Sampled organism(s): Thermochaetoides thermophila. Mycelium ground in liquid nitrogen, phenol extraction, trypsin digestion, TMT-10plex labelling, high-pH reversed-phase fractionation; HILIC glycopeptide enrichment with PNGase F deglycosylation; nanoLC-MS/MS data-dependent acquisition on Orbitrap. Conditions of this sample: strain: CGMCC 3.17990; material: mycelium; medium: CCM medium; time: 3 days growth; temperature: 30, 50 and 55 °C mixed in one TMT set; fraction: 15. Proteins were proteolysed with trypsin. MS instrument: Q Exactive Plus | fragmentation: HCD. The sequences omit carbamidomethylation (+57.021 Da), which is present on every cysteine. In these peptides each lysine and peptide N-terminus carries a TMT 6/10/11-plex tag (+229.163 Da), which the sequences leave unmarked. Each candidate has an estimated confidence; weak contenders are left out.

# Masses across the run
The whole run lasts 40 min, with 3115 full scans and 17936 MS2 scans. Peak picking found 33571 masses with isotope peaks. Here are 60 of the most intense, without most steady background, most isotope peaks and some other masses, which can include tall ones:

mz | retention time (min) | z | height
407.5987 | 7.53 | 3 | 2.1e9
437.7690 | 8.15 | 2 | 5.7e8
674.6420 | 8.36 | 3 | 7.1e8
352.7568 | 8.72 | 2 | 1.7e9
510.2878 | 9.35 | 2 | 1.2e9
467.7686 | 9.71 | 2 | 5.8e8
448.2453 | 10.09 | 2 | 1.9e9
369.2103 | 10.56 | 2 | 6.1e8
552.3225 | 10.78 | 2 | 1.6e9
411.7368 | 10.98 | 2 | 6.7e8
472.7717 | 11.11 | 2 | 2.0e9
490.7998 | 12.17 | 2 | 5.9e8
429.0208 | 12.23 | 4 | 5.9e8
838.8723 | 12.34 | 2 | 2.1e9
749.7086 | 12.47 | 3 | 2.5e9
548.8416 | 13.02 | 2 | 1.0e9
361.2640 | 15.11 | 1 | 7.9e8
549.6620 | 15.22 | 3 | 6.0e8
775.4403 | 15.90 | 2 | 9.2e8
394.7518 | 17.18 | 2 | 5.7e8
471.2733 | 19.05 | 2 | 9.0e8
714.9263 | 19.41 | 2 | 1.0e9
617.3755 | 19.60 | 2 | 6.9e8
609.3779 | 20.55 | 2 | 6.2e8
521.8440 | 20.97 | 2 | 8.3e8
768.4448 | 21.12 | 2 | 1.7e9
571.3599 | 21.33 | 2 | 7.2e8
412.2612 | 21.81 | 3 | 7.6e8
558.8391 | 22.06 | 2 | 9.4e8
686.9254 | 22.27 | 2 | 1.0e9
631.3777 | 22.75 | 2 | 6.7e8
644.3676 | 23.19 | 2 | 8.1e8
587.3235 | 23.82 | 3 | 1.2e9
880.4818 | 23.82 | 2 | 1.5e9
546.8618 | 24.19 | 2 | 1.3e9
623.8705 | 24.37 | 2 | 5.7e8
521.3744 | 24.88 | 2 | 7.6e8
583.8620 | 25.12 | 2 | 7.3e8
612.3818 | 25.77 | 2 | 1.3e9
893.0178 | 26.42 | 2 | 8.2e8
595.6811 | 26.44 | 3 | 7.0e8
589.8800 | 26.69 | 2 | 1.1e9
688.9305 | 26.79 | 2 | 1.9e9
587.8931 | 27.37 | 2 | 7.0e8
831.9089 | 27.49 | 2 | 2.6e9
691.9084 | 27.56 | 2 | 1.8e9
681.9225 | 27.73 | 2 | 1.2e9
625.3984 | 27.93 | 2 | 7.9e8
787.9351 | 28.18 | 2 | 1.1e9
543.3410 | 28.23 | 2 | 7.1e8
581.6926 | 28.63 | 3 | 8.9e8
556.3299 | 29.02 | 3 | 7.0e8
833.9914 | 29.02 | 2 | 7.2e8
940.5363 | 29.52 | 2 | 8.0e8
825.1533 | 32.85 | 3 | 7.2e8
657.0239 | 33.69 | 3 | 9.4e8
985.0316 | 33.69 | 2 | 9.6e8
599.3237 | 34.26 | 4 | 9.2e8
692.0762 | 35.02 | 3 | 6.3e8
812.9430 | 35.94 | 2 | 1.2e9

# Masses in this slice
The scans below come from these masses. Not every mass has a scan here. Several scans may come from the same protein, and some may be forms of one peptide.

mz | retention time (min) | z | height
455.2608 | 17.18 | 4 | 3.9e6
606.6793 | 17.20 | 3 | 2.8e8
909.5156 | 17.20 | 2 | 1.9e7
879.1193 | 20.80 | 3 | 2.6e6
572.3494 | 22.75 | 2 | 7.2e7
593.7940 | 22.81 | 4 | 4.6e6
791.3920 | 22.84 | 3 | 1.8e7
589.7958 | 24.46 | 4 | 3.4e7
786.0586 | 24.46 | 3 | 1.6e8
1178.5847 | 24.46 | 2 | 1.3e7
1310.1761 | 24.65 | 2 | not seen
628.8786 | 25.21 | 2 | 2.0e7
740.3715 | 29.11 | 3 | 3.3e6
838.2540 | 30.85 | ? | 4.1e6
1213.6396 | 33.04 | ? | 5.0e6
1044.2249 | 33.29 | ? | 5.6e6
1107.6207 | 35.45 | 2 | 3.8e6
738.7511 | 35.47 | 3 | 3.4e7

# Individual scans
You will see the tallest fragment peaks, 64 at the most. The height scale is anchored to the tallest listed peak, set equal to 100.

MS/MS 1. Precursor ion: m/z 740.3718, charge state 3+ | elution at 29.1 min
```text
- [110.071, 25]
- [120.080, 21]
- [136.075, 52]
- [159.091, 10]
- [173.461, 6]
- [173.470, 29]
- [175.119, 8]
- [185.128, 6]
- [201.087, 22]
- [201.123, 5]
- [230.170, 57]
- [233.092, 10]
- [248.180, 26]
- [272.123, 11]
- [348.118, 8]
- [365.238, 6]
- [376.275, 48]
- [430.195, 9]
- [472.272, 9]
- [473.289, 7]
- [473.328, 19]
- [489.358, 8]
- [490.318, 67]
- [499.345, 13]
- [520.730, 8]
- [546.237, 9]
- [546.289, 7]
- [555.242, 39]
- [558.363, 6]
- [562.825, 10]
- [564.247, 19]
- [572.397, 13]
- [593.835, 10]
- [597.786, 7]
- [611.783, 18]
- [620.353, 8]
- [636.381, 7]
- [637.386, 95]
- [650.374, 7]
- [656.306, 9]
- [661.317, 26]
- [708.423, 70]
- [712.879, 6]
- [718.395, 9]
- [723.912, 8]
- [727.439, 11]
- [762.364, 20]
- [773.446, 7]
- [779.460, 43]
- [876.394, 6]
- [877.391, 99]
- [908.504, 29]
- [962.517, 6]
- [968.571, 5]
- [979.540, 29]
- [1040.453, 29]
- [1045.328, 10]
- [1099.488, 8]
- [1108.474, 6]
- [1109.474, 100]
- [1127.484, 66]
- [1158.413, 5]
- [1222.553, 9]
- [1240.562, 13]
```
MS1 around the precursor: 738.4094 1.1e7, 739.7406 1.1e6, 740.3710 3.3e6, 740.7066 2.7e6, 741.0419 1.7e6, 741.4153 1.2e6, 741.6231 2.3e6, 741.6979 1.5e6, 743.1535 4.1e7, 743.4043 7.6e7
Likeliest peptide: MNADTDYSIAEAAFNK
Confidence in the match: 0.99
From: Maltose/maltodextrin-binding periplasmic protein (malE, P0AEX9, Escherichia coli)
Assigned peaks:
mz,ion
1109.47,b8-18
877.39,b6
637.39,y3
708.42,y4
490.32,y2
1127.48,b8
230.17,tag ion
136.08,imm(Y)
376.28,y1
779.46,y5
979.54,y7
908.50,y6
1040.45,b7
661.32,b4
201.09,internal AE
120.08,imm(F)
762.36,b5
1240.56,b9
272.12,internal AEA
1222.55,b9-18
1099.49,a8
546.29,b3
473.29,y2-17
962.52,y7-17
185.13,internal IA
201.12,internal SI

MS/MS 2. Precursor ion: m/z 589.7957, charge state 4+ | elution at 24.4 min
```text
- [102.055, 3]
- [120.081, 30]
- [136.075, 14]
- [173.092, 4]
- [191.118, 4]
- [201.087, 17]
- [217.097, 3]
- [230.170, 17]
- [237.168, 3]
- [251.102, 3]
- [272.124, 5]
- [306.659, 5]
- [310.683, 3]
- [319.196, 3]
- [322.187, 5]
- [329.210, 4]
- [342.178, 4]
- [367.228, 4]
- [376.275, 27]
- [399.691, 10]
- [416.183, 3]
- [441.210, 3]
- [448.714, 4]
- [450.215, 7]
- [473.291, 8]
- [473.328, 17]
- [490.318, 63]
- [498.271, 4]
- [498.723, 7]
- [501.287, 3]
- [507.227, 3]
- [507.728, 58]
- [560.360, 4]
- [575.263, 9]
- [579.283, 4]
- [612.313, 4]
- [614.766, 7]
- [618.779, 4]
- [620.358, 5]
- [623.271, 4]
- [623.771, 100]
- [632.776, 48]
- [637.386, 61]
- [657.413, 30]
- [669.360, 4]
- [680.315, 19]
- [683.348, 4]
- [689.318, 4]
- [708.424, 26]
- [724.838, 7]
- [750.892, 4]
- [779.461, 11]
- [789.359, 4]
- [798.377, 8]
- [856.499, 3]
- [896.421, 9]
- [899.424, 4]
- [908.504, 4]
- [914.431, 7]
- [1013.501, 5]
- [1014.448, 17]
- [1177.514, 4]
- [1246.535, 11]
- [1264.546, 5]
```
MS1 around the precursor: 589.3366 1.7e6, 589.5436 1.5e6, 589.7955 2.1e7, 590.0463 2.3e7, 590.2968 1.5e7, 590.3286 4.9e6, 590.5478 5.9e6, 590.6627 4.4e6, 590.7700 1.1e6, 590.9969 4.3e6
Against scan 1, the neutral mass is about 137.06 Da heavier. Shared peaks include that scan's y1, y2, y3, y4, y5 and y6. Moved by the same mass: scan 1's b3 to 683.35 (b4 here), b4 to 798.38 (b5 here), b5 to 899.42 (b6 here), b6 to 1014.45 (b7 here), b7 to 1177.51 (b8 here).
Likeliest peptide: HMNADTDYSIAEAAFNK
Confidence in the match: 0.99
From: Maltose/maltodextrin-binding periplasmic protein (malE, P0AEX9, Escherichia coli)
Assigned peaks:
mz,ion
623.77,b9-18^2+
490.32,y2
637.39,y3
507.73,b7^2+
632.78,b9^2+
120.08,imm(F)
376.28,y1
708.42,y4
680.32,b10-18^2+
1014.45,b7
230.17,tag ion
201.09,internal AE
136.08,imm(Y)
779.46,y5
1246.54,b9-18
399.69,b5^2+
473.29,y2-17
798.38,b5
724.84,b11^2+
450.22,b6^2+
498.72,b7-18^2+
272.12,internal AEA
306.66,b3^2+
1264.55,b9
620.36,y3-17
612.31,b3
683.35,b4
367.23,b1
899.42,b6
1177.51,b8
908.50,y6
498.27,b2
689.32,b10^2+
789.36,b12^2+
173.09,internal AE-28
342.18,b4^2+
102.06,imm(E)
319.20,y3^2+
441.21,b6-18^2+
251.10,internal YS
310.68,y3-17^2+
Probably mixed in: M(ox)MATFSVVPSPK (3+, m/z 590.33): y2 473.33, y3 560.36, b3 579.28, y4 657.41, b6 914.43, b7 1013.50

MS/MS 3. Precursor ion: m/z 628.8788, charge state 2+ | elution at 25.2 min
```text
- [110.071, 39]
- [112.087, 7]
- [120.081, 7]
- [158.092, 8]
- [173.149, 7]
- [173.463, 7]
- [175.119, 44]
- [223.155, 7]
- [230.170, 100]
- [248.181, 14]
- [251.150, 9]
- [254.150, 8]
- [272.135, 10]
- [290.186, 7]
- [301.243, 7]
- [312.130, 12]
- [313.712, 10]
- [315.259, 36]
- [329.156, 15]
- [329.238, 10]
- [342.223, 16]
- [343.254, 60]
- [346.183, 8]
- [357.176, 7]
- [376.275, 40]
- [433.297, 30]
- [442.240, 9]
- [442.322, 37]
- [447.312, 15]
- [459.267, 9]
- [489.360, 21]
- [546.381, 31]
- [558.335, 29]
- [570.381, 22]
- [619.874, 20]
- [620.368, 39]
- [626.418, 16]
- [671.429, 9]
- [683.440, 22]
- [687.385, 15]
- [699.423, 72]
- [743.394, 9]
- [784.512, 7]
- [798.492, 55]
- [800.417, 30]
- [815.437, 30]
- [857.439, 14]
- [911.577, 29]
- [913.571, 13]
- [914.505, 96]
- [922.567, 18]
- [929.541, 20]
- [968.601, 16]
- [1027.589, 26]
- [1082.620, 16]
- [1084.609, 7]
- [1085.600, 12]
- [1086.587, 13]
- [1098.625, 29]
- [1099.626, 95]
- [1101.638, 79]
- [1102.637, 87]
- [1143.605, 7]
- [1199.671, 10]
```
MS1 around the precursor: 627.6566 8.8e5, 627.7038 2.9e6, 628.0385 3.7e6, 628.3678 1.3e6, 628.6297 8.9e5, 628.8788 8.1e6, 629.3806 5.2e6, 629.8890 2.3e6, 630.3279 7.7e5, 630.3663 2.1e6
Likeliest peptide: IVQEVLGNR
Confidence in the match: 0.99
From: Endoplasmic reticulum junction formation protein lunapark (CTHT_0011300, G0S0U8, Chaetomium thermophilum)
Assigned peaks:
mz,ion
230.17,tag ion
914.51,y8
699.42,b4
343.25,b1
798.49,b5
175.12,y1
620.37,precursor-17^2+
442.32,b2
315.26,a1
815.44,y7
558.34,y5
911.58,b6
570.38,b3
619.87,precursor-18^2+
968.60,b7
329.16,y3-17
272.14,y2-17
671.43,a4
442.24,y4-17
459.27,y4
346.18,y3
158.09,y1-17
112.09,imm(R-17)
357.18,internal VQE

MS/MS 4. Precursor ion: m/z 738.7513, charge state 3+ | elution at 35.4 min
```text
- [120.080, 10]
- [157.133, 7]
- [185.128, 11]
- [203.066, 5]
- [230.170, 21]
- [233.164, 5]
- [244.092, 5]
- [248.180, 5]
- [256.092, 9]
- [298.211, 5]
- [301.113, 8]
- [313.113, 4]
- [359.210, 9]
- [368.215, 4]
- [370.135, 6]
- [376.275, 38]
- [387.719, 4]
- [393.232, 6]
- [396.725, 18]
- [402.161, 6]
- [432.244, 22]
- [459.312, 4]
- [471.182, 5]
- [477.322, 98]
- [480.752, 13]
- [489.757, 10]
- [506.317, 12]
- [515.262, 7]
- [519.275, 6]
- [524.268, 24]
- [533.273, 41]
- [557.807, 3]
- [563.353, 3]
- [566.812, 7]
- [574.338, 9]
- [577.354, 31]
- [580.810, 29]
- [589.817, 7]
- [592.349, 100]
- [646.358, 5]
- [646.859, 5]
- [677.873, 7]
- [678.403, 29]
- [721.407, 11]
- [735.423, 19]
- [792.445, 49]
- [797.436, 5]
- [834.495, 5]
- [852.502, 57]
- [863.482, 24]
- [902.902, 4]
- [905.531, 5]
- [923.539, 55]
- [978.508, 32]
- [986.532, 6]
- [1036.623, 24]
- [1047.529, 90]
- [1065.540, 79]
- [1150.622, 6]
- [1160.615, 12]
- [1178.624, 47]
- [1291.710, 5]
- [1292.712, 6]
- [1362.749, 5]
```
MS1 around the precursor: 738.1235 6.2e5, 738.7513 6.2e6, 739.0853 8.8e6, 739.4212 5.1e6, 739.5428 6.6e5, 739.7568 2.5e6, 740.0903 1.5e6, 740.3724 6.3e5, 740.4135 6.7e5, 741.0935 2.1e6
Likeliest peptide: YLATGGADSIIALFDTK
Confidence in the match: 0.99
From: WD40 repeat-containing protein (CTHT_0010010, G0S0H2, Chaetomium thermophilum)
Assigned peaks:
mz,ion
592.35,y3
477.32,y2
1047.53,b9-18
1065.54,b9
852.50,y5
923.54,y6
792.45,b6
1178.62,b10
376.28,y1
978.51,b8
577.35,b3
678.40,b4
863.48,b7
1036.62,y7
230.17,tag ion
735.42,b5
506.32,b2
1160.62,b10-18
185.13,internal LA
721.41,y4-18
120.08,imm(F)
574.34,y3-18
301.11,internal GGAD
157.13,internal LA-28
393.23,b1
1150.62,a10
1292.71,b11 isotope
1362.75,b12
905.53,y6-18
244.09,internal GAD
1291.71,b11
203.07,internal DS
834.50,y5-18
298.21,internal IIA
459.31,y2-18

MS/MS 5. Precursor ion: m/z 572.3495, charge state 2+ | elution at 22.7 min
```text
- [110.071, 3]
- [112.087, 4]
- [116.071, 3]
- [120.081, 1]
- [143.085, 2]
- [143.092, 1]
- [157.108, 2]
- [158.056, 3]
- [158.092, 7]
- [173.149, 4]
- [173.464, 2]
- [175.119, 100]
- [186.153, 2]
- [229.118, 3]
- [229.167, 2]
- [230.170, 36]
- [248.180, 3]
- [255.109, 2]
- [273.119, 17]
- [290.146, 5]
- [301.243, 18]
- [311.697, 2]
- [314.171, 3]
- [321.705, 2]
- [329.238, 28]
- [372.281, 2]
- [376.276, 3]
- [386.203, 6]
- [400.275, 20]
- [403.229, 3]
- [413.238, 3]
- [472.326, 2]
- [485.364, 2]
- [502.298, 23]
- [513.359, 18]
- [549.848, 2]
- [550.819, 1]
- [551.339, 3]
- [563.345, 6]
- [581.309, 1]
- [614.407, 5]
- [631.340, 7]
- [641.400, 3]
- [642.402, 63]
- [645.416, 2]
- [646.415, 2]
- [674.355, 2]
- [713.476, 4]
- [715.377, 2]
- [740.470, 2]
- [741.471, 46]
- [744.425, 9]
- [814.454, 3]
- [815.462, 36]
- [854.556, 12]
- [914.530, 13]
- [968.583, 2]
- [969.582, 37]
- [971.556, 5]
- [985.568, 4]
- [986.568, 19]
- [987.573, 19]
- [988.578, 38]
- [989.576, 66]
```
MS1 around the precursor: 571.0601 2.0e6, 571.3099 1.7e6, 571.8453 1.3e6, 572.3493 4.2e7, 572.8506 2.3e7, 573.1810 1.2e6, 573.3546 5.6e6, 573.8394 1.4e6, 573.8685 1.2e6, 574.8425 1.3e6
Likeliest peptide: VALEVIDR
Confidence in the match: 0.99
From: Dehydrogenase-like protein (CTHT_0028640, G0S7S4, Chaetomium thermophilum)
Assigned peaks:
mz,ion
175.12,y1
642.40,b4
741.47,b5
969.58,b7
230.17,tag ion
815.46,y7
329.24,b1
502.30,y4
400.28,b2
301.24,a1
513.36,b3
273.12,y2-17
854.56,b6
744.43,y6
158.09,y1-17
631.34,y5
386.20,y3-17
563.35,precursor-18^2+
614.41,a4
290.15,y2
112.09,imm(R-17)
713.48,a5
403.23,y3
229.12,internal EV
413.24,internal ALEV
314.17,internal ALE
485.36,a3
372.28,a2
157.11,y1-18

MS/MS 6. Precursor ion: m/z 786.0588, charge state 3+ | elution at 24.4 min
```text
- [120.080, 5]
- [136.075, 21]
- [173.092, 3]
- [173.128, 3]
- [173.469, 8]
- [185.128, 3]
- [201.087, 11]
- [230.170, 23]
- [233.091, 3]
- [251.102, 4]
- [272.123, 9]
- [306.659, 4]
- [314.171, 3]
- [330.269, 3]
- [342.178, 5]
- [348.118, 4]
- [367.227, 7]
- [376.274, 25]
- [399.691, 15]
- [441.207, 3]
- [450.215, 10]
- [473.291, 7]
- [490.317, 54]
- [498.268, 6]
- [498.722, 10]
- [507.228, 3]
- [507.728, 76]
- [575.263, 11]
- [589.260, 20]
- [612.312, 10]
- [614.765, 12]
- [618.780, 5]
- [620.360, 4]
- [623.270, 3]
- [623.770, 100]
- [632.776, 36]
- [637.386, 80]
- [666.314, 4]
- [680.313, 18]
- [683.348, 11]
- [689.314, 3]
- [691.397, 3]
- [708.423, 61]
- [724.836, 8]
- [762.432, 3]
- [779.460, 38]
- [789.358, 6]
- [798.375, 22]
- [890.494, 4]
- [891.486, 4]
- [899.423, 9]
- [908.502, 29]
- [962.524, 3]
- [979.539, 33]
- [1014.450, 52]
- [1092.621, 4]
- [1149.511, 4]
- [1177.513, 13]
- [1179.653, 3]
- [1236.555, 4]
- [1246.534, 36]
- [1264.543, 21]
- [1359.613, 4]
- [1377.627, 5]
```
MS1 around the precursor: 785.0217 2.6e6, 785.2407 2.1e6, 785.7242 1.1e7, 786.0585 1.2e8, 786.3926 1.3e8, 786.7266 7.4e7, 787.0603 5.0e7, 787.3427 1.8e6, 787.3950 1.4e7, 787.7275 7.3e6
The same neutral mass as scan 2, at another charge and at about the same time. The peaks in common include scan 2's b11^2+, b12^2+, y1, y2, y3, y4, y5 and y6.
Likeliest peptide: HMNADTDYSIAEAAFNK
Confidence in the match: 0.99
From: Maltose/maltodextrin-binding periplasmic protein (malE, P0AEX9, Escherichia coli)
Assigned peaks:
mz,ion
623.77,b9-18^2+
637.39,y3
507.73,b7^2+
708.42,y4
490.32,y2
1014.45,b7
779.46,y5
632.78,b9^2+
1246.53,b9-18
979.54,y7
908.50,y6
376.27,y1
230.17,tag ion
798.38,b5
1264.54,b9
136.08,imm(Y)
589.26,b8^2+
680.31,b10-18^2+
399.69,b5^2+
1177.51,b8
201.09,internal AE
683.35,b4
450.22,b6^2+
498.72,b7-18^2+
612.31,b3
272.12,internal AEA
899.42,b6
724.84,b11^2+
367.23,b1
473.29,y2-17
789.36,b12^2+
498.27,b2
1377.63,b10
342.18,b4^2+
120.08,imm(F)
251.10,internal YS
890.49,y6-18
620.36,y3-17
1359.61,b10-18
1092.62,y8
1149.51,a8
1236.56,a9
306.66,b3^2+
1179.65,y9
441.21,b6-18^2+
185.13,internal IA
314.17,internal IAE
173.09,internal AE-28
691.40,y4-17
689.31,b10^2+
233.09,internal YS-18
762.43,y5-17

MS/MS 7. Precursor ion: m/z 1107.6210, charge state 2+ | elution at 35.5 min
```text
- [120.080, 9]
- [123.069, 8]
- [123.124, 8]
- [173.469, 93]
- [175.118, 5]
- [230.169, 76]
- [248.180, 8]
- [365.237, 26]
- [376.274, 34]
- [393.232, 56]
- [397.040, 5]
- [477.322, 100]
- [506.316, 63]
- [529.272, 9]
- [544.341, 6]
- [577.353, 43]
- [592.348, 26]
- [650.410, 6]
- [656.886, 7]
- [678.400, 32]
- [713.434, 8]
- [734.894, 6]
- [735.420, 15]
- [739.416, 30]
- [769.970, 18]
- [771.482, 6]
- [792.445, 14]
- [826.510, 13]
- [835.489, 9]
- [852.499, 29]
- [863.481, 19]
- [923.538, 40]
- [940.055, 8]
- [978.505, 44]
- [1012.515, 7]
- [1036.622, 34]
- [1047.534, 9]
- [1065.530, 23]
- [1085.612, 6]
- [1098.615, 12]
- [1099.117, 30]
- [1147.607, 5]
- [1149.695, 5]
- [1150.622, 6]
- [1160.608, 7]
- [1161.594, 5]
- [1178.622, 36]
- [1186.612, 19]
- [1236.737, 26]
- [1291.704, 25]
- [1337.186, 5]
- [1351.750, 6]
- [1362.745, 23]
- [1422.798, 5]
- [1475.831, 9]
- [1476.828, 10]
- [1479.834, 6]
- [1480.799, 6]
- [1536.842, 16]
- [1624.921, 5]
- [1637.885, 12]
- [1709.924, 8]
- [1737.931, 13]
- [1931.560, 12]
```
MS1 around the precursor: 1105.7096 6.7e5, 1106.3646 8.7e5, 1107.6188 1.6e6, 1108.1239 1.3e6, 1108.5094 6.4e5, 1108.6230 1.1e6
Same neutral mass as scan 4, at another charge and at about the same time. Recurring here: scan 4's b11, b12, y1, y2, y3, y5, y6 and y7.
Likeliest peptide: YLATGGADSIIALFDTK
Confidence in the match: 0.99
From: WD40 repeat-containing protein (CTHT_0010010, G0S0H2, Chaetomium thermophilum)
Assigned peaks:
mz,ion
477.32,y2
230.17,tag ion
506.32,b2
393.23,b1
978.51,b8
577.35,b3
923.54,y6
1178.62,b10
376.27,y1
1036.62,y7
678.40,b4
1099.12,precursor-17^2+
739.42,y4
852.50,y5
365.24,a1
1236.74,y9
592.35,y3
1291.70,b11
1065.53,b9
1362.75,b12
863.48,b7
1536.84,y13
735.42,b5
792.45,b6
1737.93,b15
1098.62,precursor-18^2+
1637.89,y14
1476.83,b13 isotope
1047.53,b9-18
120.08,imm(F)
1475.83,b13
835.49,a7
1709.92,a15
1160.61,b10-18
650.41,a4
1150.62,a10
1422.80,y11
1149.70,y8

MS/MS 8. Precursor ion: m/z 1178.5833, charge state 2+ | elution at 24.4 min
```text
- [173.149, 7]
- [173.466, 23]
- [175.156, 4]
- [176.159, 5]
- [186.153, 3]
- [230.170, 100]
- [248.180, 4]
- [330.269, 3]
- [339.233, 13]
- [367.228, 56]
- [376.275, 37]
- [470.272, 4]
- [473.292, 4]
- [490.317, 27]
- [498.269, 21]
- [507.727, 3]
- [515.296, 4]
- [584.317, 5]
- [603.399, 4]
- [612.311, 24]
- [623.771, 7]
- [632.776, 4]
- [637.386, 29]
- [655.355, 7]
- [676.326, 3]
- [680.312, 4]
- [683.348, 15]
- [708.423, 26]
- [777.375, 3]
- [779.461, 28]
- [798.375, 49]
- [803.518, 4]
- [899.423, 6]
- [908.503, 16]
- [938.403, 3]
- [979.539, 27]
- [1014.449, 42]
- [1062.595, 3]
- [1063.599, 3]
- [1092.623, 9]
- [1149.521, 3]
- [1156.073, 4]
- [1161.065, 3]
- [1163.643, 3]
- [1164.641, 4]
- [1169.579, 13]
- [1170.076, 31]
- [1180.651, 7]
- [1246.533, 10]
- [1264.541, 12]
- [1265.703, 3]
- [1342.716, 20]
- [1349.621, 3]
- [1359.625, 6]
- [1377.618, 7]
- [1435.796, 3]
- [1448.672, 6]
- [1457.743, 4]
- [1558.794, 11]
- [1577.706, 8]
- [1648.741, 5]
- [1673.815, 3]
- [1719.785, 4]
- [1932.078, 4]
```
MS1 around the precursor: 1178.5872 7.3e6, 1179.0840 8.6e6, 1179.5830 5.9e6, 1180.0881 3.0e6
Same neutral mass as scan 2, in a different charge state and at about the same time. Shared peaks include scan 2's b9, b9^2+, y1, y2, y3, y4, y5 and y6.
Likeliest peptide: HMNADTDYSIAEAAFNK
Confidence in the match: 0.99
From: Maltose/maltodextrin-binding periplasmic protein (malE, P0AEX9, Escherichia coli)
Assigned peaks:
mz,ion
230.17,tag ion
367.23,b1
798.38,b5
1014.45,b7
376.28,y1
1170.08,precursor-17^2+
637.39,y3
779.46,y5
979.54,y7
490.32,y2
708.42,y4
612.31,b3
498.27,b2
1342.72,y10
908.50,y6
683.35,b4
339.23,a1
1169.58,precursor-18^2+
1264.54,b9
1558.79,y12
1246.53,b9-18
1092.62,y8
1577.71,b12
1377.62,b10
623.77,b9-18^2+
655.36,a4
1359.63,b10-18
1448.67,b11
899.42,b6
584.32,a3
1648.74,b13
1457.74,y11
473.29,y2-17
680.31,b10-18^2+
470.27,a2
632.78,b9^2+
1719.79,b14
1673.82,y13

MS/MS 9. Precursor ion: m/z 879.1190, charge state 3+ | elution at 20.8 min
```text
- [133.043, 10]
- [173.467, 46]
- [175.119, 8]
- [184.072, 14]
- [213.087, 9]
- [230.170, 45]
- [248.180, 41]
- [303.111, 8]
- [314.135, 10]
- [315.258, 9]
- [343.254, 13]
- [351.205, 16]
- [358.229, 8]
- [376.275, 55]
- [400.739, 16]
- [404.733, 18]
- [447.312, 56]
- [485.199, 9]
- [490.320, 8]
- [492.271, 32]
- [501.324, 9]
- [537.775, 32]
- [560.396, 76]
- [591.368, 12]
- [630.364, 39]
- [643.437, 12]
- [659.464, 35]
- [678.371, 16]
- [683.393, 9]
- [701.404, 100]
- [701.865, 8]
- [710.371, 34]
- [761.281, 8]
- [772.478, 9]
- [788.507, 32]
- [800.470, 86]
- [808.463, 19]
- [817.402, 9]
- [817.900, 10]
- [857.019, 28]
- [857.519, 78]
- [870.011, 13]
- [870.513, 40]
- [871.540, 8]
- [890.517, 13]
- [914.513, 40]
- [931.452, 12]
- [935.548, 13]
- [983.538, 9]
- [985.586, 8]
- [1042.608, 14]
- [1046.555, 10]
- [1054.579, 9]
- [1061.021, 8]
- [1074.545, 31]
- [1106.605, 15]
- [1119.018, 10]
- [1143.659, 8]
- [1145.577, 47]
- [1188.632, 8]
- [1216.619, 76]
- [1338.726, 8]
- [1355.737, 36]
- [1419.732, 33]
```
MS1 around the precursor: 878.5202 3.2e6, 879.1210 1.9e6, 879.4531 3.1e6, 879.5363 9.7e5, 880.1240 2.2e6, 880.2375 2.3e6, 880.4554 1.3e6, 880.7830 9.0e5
Likeliest peptide: IASEAVNCAAPDTGNM(ox)EVLAK
Confidence in the match: 0.99
From: Dehydrogenase-like protein (CTHT_0028640, G0S7S4, Chaetomium thermophilum)
Assigned peaks:
mz,ion
701.40,b5
800.47,b6
560.40,y3
1216.62,b10
447.31,y2
376.28,y1
1145.58,b9
230.17,tag ion
914.51,b7
630.36,b4
1355.74,y11-64
659.46,y4
710.37,y11^2+
1419.73,y11
788.51,y5
1074.55,b8
678.37,y11-64^2+
1106.61,y8
1042.61,y8-64
935.55,y6
343.25,b1
133.04,imm(C(cam))
1046.56,a8
314.14,internal PDT
501.32,b3
213.09,internal PD
485.20,internal PDTGN
315.26,a1
772.48,a6
683.39,b5-18
871.54,y6-64
303.11,internal CAA
985.59,y7-64
1143.66,y9-64

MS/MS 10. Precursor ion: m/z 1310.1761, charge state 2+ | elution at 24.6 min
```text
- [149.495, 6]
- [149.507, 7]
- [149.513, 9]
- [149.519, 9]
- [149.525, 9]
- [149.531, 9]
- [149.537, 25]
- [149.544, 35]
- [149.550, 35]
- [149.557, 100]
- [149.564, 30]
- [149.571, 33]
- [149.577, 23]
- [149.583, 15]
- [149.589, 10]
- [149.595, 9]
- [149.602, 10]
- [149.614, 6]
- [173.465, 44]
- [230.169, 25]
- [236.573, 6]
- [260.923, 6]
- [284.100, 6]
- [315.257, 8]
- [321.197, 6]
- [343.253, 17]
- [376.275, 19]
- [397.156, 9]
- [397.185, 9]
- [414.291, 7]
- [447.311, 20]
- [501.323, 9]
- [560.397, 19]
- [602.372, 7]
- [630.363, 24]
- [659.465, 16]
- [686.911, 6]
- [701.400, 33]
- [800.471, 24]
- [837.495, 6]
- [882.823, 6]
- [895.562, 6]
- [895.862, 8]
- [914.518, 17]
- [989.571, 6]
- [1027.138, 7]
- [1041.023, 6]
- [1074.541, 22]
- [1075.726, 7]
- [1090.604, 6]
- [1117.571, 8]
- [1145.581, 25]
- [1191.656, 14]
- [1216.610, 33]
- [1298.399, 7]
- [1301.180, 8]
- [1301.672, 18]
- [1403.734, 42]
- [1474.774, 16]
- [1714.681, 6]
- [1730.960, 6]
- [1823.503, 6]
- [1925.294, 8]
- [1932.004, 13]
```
Compared with scan 9, this peptide measures about 16.00 Da lighter. Shared peaks include scan 9's b7, b8, b9, b10, y1, y2, y3 and y4. Shifted by that mass: scan 9's y8 to 1090.60, y11 to 1403.73.
Likeliest peptide: IASEAVNCAAPDTGNMEVLAK
Confidence in the match: 0.99
From: Dehydrogenase-like protein (CTHT_0028640, G0S7S4, Chaetomium thermophilum)
Assigned peaks:
mz,ion
1403.73,y11
1216.61,b10
701.40,b5
230.17,tag ion
1145.58,b9
800.47,b6
630.36,b4
1074.54,b8
447.31,y2
376.28,y1
560.40,y3
1301.67,precursor-17^2+
343.25,b1
914.52,b7
1474.77,y12
659.47,y4
1191.66,y9
501.32,b3
1301.18,precursor-18^2+
315.26,a1
602.37,a4
414.29,b2
1090.60,y8

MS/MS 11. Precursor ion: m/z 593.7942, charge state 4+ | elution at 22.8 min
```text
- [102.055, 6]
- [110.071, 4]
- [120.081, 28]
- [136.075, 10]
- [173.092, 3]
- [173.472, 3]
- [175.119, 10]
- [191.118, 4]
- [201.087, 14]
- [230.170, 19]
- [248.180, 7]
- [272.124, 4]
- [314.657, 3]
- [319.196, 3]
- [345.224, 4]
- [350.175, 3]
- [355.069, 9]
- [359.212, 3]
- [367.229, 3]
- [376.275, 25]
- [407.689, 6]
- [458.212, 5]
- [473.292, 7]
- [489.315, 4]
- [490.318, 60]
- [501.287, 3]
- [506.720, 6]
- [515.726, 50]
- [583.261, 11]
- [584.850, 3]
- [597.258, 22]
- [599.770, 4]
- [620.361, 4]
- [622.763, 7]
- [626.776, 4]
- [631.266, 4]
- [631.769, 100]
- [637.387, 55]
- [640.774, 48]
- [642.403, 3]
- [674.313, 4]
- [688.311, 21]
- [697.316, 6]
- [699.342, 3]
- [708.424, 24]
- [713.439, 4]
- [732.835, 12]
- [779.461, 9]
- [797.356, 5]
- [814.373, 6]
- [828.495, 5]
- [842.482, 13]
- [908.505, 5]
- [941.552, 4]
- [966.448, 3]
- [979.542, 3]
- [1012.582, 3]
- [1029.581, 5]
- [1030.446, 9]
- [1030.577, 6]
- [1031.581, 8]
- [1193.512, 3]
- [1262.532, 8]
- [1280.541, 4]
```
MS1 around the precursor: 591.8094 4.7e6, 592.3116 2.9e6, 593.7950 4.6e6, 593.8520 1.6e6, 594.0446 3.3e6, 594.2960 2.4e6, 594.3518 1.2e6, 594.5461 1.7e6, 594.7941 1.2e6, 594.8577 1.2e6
Against scan 6, this peptide measures about 15.99 Da heavier. Recurring here: that scan's b1, y1, y2, y3, y4, y5, y6 and y7. Moved by the same mass, divided by the ion's charge: that scan's b3^2+ to 314.66, b4 to 699.34, b4^2+ to 350.18, b5 to 814.37, b5^2+ to 407.69.
Likeliest peptide: HM(ox)NADTDYSIAEAAFNK
Confidence in the match: 0.99
From: Maltose/maltodextrin-binding periplasmic protein (malE, P0AEX9, Escherichia coli)
Assigned peaks:
mz,ion
631.77,b9-18^2+
490.32,y2
637.39,y3
515.73,b7^2+
640.77,b9^2+
120.08,imm(F)
376.28,y1
708.42,y4
597.26,b8^2+
688.31,b10-18^2+
230.17,tag ion
201.09,internal AE
732.84,b11^2+
136.08,imm(Y)
779.46,y5
1030.45,b7
1262.53,b9-18
473.29,y2-17
407.69,b5^2+
697.32,b10^2+
814.37,b5
102.06,imm(E)
506.72,b7-18^2+
908.51,y6
458.21,b6^2+
797.36,b12^2+
1280.54,b9
272.12,internal AEA
620.36,y3-17
110.07,imm(H)
319.20,y3^2+
314.66,b3^2+
350.18,b4^2+
173.09,internal AE-28
699.34,b4
367.23,b1
1193.51,b8
966.45,b7-64
979.54,y7

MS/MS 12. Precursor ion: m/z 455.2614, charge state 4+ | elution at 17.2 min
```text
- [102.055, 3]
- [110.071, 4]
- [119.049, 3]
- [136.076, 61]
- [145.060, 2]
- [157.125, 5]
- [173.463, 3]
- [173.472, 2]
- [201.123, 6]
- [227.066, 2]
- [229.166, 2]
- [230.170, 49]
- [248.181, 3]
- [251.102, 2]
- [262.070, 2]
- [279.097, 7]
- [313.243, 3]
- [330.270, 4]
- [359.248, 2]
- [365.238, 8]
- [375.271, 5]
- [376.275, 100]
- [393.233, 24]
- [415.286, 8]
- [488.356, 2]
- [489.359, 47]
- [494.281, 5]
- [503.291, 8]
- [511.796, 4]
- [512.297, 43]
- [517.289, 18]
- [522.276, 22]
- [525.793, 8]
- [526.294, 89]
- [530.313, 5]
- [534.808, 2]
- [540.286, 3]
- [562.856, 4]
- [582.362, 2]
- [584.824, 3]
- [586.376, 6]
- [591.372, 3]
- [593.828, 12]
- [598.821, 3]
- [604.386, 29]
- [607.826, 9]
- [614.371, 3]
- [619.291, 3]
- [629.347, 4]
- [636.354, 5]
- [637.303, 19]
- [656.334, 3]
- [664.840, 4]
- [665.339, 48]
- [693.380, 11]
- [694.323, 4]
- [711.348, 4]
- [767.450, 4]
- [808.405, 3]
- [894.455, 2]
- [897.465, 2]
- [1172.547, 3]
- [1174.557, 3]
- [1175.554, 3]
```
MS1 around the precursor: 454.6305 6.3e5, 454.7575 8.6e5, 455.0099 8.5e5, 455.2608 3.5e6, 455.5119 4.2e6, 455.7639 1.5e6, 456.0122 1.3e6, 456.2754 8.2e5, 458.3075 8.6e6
Likeliest peptide: YEN(deam)GKYDIK
Confidence in the match: 0.99
From: Maltose/maltodextrin-binding periplasmic protein (malE, P0AEX9, Escherichia coli)
Assigned peaks:
mz,ion
376.28,y1
526.29,b5^2+
136.08,imm(Y)
230.17,tag ion
665.34,b7^2+
489.36,y2
604.39,y3
393.23,b1
522.28,b2
637.30,b3
517.29,b5-18^2+
693.38,internal N(deam)GKY
607.83,b6^2+
365.24,a1
415.29,internal GK
279.10,internal YD
586.38,y3-18
636.35,internal KYD
494.28,a2
530.31,internal N(deam)GK
694.32,b4
767.45,y4
562.86,y5^2+
591.37,y6^2+
656.33,b7-18^2+
102.06,imm(E)
619.29,b3-18
598.82,b6-18^2+
251.10,internal YD-28
582.36,y6-18^2+
359.25,y1-17

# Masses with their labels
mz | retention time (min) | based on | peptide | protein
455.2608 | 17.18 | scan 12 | YEN(deam)GKYDIK | malE
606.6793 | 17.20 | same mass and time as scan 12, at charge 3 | YEN(deam)GKYDIK | malE
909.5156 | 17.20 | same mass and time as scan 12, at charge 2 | YEN(deam)GKYDIK | malE
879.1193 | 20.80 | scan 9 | IASEAVNCAAPDTGNM(ox)EVLAK | Dehydrogenase-like protein (G0S7S4)
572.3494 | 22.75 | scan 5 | VALEVIDR | Dehydrogenase-like protein (G0S7S4)
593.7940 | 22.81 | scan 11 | HM(ox)NADTDYSIAEAAFNK | malE
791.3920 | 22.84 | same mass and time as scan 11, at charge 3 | HM(ox)NADTDYSIAEAAFNK | malE
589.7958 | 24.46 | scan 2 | HMNADTDYSIAEAAFNK | malE
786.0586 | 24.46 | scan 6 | HMNADTDYSIAEAAFNK | malE
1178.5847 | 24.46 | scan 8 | HMNADTDYSIAEAAFNK | malE
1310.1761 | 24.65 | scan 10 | IASEAVNCAAPDTGNMEVLAK | Dehydrogenase-like protein (G0S7S4)
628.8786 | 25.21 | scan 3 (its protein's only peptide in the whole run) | IVQEVLGNR | Endoplasmic reticulum junction formation protein lunapark (G0S0U8) (rests on one peptide)
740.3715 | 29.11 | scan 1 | MNADTDYSIAEAAFNK | malE
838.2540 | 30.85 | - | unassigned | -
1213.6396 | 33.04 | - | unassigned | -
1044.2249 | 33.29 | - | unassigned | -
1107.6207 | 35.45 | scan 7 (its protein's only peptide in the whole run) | YLATGGADSIIALFDTK | WD40 repeat-containing protein (G0S0H2) (rests on one peptide)
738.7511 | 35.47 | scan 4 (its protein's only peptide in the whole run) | YLATGGADSIIALFDTK | WD40 repeat-containing protein (G0S0H2) (rests on one peptide)

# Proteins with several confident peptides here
- Scans 1, 2, 6, 8, 11 and 12: 3 peptides of Maltose/maltodextrin-binding periplasmic protein (malE, P0AEX9, Escherichia coli). These scans cover residues 197-205 and 229-245 of its 396 residues.
- Scans 5, 9 and 10: 2 peptides of Dehydrogenase-like protein (CTHT_0028640, G0S7S4, Chaetomium thermophilum). These scans cover residues 102-122 and 359-366 of its 454 residues.